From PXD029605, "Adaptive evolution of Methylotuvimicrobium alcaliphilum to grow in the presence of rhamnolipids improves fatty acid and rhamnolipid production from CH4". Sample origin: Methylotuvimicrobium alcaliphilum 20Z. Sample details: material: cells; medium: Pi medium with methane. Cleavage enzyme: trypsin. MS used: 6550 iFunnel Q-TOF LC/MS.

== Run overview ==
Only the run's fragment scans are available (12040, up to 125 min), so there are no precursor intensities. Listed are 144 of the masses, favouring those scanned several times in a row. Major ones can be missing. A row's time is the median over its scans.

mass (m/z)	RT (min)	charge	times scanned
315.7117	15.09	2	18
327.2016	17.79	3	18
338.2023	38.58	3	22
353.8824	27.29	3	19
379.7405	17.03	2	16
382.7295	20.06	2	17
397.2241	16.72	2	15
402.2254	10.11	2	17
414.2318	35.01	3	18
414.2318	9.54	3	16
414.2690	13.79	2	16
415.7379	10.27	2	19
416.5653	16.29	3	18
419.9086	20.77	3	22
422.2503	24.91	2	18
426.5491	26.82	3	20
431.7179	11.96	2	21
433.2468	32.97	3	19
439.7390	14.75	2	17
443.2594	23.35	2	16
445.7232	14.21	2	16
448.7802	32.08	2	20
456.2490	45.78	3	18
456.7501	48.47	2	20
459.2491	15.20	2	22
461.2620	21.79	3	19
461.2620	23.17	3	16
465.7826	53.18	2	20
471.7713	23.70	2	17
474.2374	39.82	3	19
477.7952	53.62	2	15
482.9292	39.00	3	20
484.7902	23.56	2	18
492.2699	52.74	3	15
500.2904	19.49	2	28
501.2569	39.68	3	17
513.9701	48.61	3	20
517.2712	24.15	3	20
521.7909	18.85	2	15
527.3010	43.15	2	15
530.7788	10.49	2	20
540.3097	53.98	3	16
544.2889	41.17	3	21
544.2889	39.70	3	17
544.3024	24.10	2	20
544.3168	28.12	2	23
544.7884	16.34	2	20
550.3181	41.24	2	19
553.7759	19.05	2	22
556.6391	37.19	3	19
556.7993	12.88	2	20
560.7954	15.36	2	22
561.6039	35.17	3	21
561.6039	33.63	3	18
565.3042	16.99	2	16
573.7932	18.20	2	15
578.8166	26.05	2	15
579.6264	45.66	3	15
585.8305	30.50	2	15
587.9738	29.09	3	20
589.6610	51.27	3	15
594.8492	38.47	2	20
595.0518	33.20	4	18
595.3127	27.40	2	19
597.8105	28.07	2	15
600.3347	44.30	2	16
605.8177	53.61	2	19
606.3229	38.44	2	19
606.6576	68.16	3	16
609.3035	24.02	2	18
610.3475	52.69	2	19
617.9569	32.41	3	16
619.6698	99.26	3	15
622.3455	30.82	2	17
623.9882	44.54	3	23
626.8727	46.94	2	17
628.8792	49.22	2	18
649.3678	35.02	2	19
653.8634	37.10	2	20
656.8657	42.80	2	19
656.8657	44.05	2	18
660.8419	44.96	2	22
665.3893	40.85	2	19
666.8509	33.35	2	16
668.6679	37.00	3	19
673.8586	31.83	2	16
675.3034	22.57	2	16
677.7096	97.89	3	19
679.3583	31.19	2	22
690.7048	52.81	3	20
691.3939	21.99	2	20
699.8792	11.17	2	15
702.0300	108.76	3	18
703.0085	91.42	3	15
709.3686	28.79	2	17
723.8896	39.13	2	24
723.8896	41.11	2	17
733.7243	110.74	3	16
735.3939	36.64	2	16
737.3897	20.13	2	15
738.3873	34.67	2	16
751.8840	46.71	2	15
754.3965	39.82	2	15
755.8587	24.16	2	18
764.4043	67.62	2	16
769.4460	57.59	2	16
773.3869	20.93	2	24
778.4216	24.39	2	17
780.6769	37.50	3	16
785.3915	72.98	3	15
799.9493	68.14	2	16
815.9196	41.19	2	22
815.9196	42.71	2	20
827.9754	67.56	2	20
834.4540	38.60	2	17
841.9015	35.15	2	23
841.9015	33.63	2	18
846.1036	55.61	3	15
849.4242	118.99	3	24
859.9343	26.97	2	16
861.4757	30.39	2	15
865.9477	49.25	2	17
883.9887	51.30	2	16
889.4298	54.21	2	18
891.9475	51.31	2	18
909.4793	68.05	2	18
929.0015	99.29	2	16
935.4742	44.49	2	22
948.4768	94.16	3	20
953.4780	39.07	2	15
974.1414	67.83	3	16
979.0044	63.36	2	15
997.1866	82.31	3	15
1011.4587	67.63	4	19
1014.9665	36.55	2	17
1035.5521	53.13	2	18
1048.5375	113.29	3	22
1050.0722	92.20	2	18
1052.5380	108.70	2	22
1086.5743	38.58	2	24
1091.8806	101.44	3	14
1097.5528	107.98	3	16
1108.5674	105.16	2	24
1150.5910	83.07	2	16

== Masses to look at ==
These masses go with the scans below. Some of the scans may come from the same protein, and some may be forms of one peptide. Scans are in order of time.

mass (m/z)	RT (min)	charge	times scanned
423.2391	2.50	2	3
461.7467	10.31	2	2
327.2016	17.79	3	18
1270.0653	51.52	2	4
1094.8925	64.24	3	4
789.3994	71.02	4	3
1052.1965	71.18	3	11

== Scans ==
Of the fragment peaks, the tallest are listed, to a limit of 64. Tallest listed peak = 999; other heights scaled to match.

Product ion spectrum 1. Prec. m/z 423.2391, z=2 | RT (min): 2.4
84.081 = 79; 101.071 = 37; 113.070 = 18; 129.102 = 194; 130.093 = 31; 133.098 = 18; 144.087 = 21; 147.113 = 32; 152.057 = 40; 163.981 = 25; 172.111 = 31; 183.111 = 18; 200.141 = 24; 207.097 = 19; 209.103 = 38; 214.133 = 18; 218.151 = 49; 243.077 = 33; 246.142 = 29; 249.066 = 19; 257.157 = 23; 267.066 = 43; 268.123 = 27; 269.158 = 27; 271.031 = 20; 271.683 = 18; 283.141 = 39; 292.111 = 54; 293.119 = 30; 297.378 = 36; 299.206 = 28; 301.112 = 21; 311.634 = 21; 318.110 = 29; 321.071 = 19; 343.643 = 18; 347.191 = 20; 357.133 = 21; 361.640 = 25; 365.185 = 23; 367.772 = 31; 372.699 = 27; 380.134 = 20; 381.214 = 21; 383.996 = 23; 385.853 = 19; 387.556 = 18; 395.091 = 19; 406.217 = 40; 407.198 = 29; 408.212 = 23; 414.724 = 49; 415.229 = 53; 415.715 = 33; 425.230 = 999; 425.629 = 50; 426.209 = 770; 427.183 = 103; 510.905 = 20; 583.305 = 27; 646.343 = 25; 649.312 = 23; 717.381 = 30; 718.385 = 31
Matches:
* KAVAEEAK - 90%
Protein: Small ribosomal subunit protein uS2 (rpsB, G4T1V4)
Matched peaks: 129.10 is y1-H2O, 84.08 is imm K-NH3, 414.72 is precursor-NH3 2+, 218.15 is y2, 147.11 is y1, 717.38 is y7, 299.21 is b3, 646.34 is y6, 200.14 is b2, 347.19 is y3, 183.11 is b2-NH3

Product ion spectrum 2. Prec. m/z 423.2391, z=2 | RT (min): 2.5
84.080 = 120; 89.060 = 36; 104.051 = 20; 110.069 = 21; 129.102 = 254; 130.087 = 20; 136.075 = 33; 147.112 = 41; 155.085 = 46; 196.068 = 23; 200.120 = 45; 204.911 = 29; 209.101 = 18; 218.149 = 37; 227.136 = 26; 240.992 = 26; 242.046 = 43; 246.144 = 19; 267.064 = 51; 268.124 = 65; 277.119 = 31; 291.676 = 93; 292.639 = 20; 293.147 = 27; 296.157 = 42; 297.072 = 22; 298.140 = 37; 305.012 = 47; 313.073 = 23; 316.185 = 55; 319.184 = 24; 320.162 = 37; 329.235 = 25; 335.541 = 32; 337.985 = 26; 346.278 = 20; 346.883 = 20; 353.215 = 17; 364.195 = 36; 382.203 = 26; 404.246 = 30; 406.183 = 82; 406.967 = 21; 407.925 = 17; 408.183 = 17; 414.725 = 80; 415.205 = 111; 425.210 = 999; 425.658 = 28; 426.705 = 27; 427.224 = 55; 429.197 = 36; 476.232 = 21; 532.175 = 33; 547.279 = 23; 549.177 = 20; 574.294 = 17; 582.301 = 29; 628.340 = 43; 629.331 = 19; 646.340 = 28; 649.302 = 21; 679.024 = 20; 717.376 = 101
Same precursor as scan 1 and at about the same time. Recurring here: scan 1's y1, y2, y6 and y7.
Matches:
* KAVAEEAK - 90%
Protein: Small ribosomal subunit protein uS2 (rpsB, G4T1V4)
Matched peaks: 129.10 is y1-H2O, 84.08 is imm K-NH3, 717.38 is y7, 414.73 is precursor-NH3 2+, 147.11 is y1, 218.15 is y2, 646.34 is y6, 547.28 is y5, 476.23 is y4, 130.09 is y1-NH3, 353.22 is b4-NH3

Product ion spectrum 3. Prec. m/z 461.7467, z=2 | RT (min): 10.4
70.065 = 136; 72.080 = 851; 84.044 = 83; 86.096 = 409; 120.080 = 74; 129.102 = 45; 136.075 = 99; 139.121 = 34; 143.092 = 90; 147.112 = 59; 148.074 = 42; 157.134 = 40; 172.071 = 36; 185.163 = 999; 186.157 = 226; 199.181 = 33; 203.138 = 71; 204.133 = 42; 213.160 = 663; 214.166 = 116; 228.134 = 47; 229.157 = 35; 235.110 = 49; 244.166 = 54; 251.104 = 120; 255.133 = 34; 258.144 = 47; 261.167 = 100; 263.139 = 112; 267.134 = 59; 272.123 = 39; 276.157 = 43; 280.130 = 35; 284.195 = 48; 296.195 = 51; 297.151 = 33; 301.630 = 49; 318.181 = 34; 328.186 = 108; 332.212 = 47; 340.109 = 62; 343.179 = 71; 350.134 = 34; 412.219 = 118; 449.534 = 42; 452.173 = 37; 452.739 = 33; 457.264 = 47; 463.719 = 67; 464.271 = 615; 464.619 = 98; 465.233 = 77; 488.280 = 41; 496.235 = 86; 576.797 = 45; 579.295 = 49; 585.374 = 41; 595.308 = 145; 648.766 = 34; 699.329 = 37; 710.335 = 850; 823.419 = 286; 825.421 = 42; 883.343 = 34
Matches:
* VLDVGYEK - 99%
Protein: Small ribosomal subunit protein uS2 (rpsB, G4T1V4)
Matched peaks: 185.16 is a2, 72.08 is imm V, 710.34 is y6, 213.16 is b2, 86.10 is imm L/I, 823.42 is y7, 595.31 is y5, 412.22 is y7 2+, 328.19 is b3, 136.08 is imm Y, 496.24 is y4, 84.04 is imm E-H2O, 147.11 is y1, 258.14 is y2-H2O, 129.10 is y1-H2O, 276.16 is y2, 272.12 is DVG internal, 350.13 is GYE internal, 452.74 is precursor-H2O 2+

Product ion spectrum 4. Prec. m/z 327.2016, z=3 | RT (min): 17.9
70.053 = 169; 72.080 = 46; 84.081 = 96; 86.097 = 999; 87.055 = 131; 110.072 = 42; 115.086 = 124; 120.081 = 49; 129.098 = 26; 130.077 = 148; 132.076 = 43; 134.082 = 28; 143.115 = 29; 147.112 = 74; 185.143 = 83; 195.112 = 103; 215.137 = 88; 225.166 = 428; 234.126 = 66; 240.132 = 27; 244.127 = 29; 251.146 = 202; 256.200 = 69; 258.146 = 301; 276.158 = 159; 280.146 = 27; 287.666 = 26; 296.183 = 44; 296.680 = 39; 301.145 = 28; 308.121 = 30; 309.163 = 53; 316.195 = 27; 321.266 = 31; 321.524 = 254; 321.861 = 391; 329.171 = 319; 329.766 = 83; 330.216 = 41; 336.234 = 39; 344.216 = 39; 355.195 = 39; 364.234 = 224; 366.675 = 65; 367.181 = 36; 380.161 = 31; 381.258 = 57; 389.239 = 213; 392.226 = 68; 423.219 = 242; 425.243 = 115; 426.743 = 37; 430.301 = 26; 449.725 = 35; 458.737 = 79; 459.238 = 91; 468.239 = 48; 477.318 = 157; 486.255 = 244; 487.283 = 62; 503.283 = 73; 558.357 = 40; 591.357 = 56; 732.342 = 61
Matches:
* IHIINLEK - 99%
Protein: Small ribosomal subunit protein uS2 (rpsB, G4T1V4)
Matched peaks: 86.10 is imm L/I, 258.15 is y2-H2O, 321.52 is precursor-NH3 3+, 486.26 is y4-NH3, 364.23 is b3, 389.24 is y3, 251.15 is b2, 276.16 is y2, 477.32 is b4, 87.06 is imm N, 425.24 is y7-NH3 2+, 84.08 is imm K-NH3, 147.11 is y1, 503.28 is y4, 591.36 is b5, 296.18 is b5 2+, 110.07 is imm H, 336.23 is a3, 344.22 is b6-NH3 2+, 287.67 is b5-NH3 2+

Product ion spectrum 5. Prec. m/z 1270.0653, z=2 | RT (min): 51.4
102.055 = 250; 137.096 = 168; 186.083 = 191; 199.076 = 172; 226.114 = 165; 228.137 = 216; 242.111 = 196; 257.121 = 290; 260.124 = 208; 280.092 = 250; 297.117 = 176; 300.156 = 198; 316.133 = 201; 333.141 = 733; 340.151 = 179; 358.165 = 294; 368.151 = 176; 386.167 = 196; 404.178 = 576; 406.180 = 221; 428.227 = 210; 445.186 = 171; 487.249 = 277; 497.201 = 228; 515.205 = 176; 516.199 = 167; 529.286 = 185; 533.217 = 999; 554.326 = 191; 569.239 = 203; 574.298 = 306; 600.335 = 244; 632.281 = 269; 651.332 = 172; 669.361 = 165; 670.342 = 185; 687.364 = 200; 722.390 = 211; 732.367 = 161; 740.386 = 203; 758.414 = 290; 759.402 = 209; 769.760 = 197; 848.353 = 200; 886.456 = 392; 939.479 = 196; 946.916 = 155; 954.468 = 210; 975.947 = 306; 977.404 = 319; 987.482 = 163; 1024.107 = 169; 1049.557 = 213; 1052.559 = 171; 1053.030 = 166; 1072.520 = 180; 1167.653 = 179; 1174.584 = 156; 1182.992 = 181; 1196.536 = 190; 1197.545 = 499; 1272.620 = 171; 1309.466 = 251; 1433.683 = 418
Matches:
* SATLNLSAQADDFVEESEVEANAE - 99%
Protein: Small ribosomal subunit protein uS2 (rpsB, G4T1V4)
Matched peaks: 533.22 is y5, 333.14 is y3, 404.18 is y4, 1433.68 is b14, 886.46 is b9, 977.40 is y9, 257.12 is ANA internal, 758.41 is b8, 487.25 is b5, 632.28 is y6, 102.06 is imm E, 600.34 is b6, 260.12 is b3, 740.39 is b8-H2O, 848.35 is y8, 687.36 is b7, 300.16 is VEA internal, 386.17 is y4-H2O, 939.48 is b10-H2O, 242.11 is b3-H2O, 670.34 is b7-NH3, 1072.52 is b11, 515.21 is y5-H2O, 516.20 is y5-NH3, 669.36 is b7-H2O

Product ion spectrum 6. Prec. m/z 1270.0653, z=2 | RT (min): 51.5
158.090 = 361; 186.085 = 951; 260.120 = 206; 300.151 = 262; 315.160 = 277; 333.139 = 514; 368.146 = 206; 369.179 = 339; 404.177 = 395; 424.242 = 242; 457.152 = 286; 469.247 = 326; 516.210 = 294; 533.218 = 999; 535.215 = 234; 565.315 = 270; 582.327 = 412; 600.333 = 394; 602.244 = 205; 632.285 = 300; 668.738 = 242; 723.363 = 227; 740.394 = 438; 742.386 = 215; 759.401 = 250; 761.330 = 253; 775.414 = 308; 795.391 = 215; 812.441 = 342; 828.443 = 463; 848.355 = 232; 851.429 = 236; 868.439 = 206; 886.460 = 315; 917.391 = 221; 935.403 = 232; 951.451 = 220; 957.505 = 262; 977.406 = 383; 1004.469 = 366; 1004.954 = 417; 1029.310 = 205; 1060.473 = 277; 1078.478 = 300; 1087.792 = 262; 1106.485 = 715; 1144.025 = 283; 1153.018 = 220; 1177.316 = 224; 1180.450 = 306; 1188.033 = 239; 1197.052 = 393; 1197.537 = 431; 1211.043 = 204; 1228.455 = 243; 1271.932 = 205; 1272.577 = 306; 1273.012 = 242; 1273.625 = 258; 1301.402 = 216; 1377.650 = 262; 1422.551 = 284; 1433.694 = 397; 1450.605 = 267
The same precursor as scan 5 and at about the same time. The peaks in common include scan 5's b9, b14, y3, y4, y5, y6, y8 and y9.
Matches:
* SATLNLSAQADDFVEESEVEANAE - 99%
Protein: Small ribosomal subunit protein uS2 (rpsB, G4T1V4)
Matched peaks: 533.22 is y5, 333.14 is y3, 740.39 is b8-H2O, 582.33 is b6-H2O, 1433.69 is b14, 404.18 is y4, 600.33 is b6, 977.41 is y9, 886.46 is b9, 632.29 is y6, 957.51 is b10, 761.33 is y7, 848.36 is y8, 868.44 is b9-H2O, 260.12 is b3

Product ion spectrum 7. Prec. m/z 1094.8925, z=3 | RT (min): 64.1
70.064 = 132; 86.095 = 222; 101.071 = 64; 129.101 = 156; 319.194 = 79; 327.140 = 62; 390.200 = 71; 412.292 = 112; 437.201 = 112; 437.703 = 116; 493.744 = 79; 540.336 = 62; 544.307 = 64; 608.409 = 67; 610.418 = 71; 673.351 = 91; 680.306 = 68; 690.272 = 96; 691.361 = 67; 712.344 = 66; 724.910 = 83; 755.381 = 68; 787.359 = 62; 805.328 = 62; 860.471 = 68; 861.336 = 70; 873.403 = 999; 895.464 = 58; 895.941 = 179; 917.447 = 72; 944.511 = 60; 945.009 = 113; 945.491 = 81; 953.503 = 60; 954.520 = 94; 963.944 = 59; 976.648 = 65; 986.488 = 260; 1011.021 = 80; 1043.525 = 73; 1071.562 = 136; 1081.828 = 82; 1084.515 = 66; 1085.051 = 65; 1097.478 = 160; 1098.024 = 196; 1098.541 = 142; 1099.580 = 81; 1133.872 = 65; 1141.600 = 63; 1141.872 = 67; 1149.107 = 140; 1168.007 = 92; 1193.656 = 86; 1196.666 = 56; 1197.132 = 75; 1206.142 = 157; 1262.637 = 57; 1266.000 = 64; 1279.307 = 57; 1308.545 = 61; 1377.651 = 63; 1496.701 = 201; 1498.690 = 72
Matches:
* KLGIPVVGIVDSNNSPESVDYIIPGNDDSIR - 90%
Protein: Small ribosomal subunit protein uS2 (rpsB, G4T1V4)
Matched peaks: 873.40 is y8, 986.49 is y9, 86.10 is imm L/I, 1149.11 is b22 2+, 70.06 is imm P, 437.70 is y8 2+ 13C, 945.01 is b19-NH3 2+, 437.20 is y8 2+, 412.29 is b4, 1099.58 is y10, 1011.02 is b20 2+, 493.74 is y9 2+, 1197.13 is b23-NH3 2+, 860.47 is b17 2+, 608.41 is b6, 976.65 is b10, 1377.65 is y12, 944.51 is b19-H2O 2+, 953.50 is b19 2+, 895.46 is b18-NH3 2+, 1262.64 is y11

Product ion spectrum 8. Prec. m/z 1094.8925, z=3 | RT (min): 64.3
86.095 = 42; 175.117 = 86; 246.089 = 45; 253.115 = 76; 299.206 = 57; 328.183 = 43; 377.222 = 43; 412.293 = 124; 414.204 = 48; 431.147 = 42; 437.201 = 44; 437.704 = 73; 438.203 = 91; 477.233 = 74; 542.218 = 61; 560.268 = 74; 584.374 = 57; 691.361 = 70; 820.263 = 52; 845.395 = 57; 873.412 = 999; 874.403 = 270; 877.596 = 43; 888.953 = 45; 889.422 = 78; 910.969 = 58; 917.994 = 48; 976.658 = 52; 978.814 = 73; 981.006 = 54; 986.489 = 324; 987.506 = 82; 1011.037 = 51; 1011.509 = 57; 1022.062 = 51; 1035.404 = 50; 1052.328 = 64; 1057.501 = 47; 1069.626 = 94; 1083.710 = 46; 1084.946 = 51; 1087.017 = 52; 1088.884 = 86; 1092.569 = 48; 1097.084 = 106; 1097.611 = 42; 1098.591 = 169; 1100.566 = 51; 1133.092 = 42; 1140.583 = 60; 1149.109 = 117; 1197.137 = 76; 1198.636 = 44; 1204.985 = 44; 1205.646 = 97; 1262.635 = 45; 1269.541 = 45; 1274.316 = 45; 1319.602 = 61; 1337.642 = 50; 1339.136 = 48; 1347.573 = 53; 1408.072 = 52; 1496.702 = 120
Same precursor as scan 7 and at about the same time. Shared peaks include scan 7's b4, b10, b20 2+, b22 2+, y8, y8 2+, y9 and y11.
Matches:
* KLGIPVVGIVDSNNSPESVDYIIPGNDDSIR - 90%
Protein: Small ribosomal subunit protein uS2 (rpsB, G4T1V4)
Matched peaks: 873.41 is y8, 986.49 is y9, 412.29 is b4, 1149.11 is b22 2+, 1205.65 is b23 2+, 1088.88 is precursor-H2O 3+, 175.12 is y1, 1197.14 is b23-NH3 2+, 1140.58 is b22-NH3 2+, 299.21 is b3, 976.66 is b10, 1011.04 is b20 2+, 1092.57 is b21 2+, 1262.64 is y11, 437.20 is y8 2+, 877.60 is b9, 86.10 is imm L/I

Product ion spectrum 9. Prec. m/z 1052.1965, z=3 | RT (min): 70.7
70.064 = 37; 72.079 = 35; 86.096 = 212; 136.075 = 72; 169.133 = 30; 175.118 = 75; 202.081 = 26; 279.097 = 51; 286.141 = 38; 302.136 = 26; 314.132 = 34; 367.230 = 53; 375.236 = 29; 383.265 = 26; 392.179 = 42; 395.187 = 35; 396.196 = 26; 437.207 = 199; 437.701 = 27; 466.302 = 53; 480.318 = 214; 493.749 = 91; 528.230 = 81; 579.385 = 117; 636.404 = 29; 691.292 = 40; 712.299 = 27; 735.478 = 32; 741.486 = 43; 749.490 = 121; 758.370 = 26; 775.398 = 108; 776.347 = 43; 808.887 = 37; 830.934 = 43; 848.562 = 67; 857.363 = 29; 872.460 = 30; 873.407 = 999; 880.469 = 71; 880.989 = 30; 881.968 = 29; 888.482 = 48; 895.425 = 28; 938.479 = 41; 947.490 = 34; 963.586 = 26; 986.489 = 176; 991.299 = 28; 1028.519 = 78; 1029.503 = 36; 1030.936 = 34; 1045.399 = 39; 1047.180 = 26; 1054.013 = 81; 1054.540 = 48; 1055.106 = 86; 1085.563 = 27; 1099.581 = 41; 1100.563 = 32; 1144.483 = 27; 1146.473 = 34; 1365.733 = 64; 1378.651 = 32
Against scan 7, this peptide measures about 128.09 Da lighter. Shared peaks include scan 7's y8, y8 2+, y9, y9 2+ and y10. Moved by the same mass: scan 7's b6 to 480.32 (b5 here), b10 to 848.56 (b9 here).
Matches:
* LGIPVVGIVDSNNSPESVDYIIPGNDDSIR - 90%
Protein: Small ribosomal subunit protein uS2 (rpsB, G4T1V4)
Matched peaks: 873.41 is y8, 480.32 is b5, 86.10 is imm L/I, 437.21 is y8 2+, 986.49 is y9, 749.49 is b8, 579.39 is b6, 493.75 is y9 2+, 528.23 is PESVD internal, 175.12 is y1, 136.08 is imm Y, 848.56 is b9, 1365.73 is b14, 466.30 is PVVGI internal, 367.23 is GIPV internal, 279.10 is DY internal, 776.35 is y7, 392.18 is DYI internal, 1099.58 is y10, 691.29 is PESVDY internal, 70.06 is imm P, 72.08 is imm V, 314.13 is SPE internal, 1378.65 is y26-H2O 2+, 636.40 is b7, 375.24 is y3, 895.43 is y16 2+, 202.08 is SN internal, 963.59 is b10, 302.14 is VDS internal

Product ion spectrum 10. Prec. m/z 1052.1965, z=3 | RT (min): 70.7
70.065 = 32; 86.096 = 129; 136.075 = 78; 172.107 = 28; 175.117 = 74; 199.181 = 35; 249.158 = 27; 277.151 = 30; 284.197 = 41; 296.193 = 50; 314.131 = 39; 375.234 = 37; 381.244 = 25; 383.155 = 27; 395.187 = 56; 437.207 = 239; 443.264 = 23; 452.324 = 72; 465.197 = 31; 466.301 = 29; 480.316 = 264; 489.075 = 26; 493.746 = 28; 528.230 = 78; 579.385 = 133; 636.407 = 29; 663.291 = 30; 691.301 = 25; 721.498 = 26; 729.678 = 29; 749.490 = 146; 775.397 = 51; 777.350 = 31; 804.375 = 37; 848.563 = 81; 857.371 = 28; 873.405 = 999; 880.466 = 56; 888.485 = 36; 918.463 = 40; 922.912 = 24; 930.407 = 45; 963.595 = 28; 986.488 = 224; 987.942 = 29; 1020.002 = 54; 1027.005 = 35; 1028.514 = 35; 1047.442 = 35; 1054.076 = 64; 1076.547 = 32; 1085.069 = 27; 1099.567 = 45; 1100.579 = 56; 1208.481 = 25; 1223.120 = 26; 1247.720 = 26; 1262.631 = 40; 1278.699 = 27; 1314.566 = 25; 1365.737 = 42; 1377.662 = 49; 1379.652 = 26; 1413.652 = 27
Same precursor as scan 9 and at about the same time. Recurring here: scan 9's b14, y1, y3, y8, y8 2+, y9, y9 2+ and y10.
Matches:
* LGIPVVGIVDSNNSPESVDYIIPGNDDSIR - 99%
Protein: Small ribosomal subunit protein uS2 (rpsB, G4T1V4)
Matched peaks: 873.41 is y8, 480.32 is b5, 437.21 is y8 2+, 986.49 is y9, 749.49 is b8, 579.39 is b6, 86.10 is imm L/I, 848.56 is b9, 528.23 is PESVD internal, 136.08 is imm Y, 175.12 is y1, 452.32 is a5, 1100.58 is y10 13C, 1377.66 is y12, 1099.57 is y10, 1365.74 is b14, 284.20 is b3, 1262.63 is y11, 375.23 is y3, 70.07 is imm P, 465.20 is SVDY internal, 636.41 is b7, 466.30 is PVVGI internal, 493.75 is y9 2+, 963.60 is b10, 1278.70 is b13, 721.50 is a8, 381.24 is b4

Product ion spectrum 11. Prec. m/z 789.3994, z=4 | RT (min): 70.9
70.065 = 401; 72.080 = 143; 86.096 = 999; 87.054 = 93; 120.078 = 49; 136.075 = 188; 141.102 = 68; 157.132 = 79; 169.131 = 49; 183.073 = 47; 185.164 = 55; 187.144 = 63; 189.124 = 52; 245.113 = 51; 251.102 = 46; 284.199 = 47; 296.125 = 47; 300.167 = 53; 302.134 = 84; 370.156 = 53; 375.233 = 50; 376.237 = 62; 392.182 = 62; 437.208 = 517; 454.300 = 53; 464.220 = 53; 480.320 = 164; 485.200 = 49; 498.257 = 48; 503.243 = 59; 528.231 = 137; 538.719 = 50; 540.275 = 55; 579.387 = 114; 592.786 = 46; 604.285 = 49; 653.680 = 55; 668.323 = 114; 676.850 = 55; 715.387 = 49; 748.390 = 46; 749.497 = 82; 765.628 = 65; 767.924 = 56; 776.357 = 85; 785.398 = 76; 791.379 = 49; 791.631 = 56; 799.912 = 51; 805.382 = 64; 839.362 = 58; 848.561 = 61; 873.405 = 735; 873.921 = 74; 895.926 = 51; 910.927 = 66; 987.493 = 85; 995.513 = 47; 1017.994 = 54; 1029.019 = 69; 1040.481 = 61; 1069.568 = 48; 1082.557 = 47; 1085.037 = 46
Same neutral mass as scan 9, at another charge and at about the same time. Recurring here: scan 9's b5, b6, b8, b9, y3, y7, y8 and y8 2+.
Matches:
* LGIPVVGIVDSNNSPESVDYIIPGNDDSIR - 90%
Protein: Small ribosomal subunit protein uS2 (rpsB, G4T1V4)
Matched peaks: 86.10 is imm L/I, 873.41 is y8, 437.21 is y8 2+, 70.07 is imm P, 136.08 is imm Y, 480.32 is b5, 72.08 is imm V, 528.23 is PESVD internal, 579.39 is b6, 87.05 is imm N, 776.36 is y7, 302.13 is VDS internal, 749.50 is b8, 392.18 is DYI internal, 848.56 is b9, 375.23 is y3, 284.20 is b3, 1082.56 is y10-NH3

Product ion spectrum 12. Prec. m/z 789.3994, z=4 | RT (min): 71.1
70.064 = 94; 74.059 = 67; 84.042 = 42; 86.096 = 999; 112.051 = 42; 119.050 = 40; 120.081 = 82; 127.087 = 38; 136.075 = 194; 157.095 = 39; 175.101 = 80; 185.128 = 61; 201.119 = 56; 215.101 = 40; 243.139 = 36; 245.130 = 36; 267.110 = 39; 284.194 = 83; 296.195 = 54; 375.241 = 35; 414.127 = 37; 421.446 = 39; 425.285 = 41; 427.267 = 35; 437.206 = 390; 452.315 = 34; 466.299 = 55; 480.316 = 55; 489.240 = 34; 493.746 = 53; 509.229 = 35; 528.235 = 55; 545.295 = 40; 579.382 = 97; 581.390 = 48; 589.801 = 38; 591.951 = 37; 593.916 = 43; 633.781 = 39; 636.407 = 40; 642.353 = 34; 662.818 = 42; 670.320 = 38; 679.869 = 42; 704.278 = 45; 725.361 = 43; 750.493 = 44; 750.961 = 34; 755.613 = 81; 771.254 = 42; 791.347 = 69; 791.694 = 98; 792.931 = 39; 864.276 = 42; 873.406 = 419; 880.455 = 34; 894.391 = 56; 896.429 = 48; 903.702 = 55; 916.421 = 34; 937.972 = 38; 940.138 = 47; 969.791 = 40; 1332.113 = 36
The same precursor as scan 11 and at about the same time. The peaks in common include that scan's b3, b5, b6, y3, y8 and y8 2+.
Matches:
* LGIPVVGIVDSNNSPESVDYIIPGNDDSIR - 60%
Protein: Small ribosomal subunit protein uS2 (rpsB, G4T1V4), if the peptide is right
Matched peaks: 86.10 is imm L/I, 873.41 is y8, 437.21 is y8 2+, 136.08 is imm Y, 579.38 is b6, 70.06 is imm P, 284.19 is b3, 480.32 is b5, 466.30 is PVVGI internal, 296.20 is PVV internal, 493.75 is y9 2+, 215.10 is VD internal, 636.41 is b7, 157.10 is VG internal, 375.24 is y3

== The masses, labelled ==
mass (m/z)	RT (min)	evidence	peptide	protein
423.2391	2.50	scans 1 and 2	KAVAEEAK	rpsB
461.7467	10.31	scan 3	VLDVGYEK	rpsB
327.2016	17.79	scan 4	IHIINLEK	rpsB
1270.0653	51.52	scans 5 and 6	SATLNLSAQADDFVEESEVEANAE	rpsB
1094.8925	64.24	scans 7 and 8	KLGIPVVGIVDSNNSPESVDYIIPGNDDSIR	rpsB
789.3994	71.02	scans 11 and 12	LGIPVVGIVDSNNSPESVDYIIPGNDDSIR	rpsB
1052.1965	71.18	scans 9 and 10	LGIPVVGIVDSNNSPESVDYIIPGNDDSIR	rpsB

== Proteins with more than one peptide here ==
- Scans 1, 2, 3, 4, 5, 6, 7, 8, 9, 10 and 11: 6 peptides of Small ribosomal subunit protein uS2 (rpsB, G4T1V4). These scans cover residues 38-45, 78-85, 164-171, 179-209 and 227-250 of its 250 residues. Scan 12 may belong here too.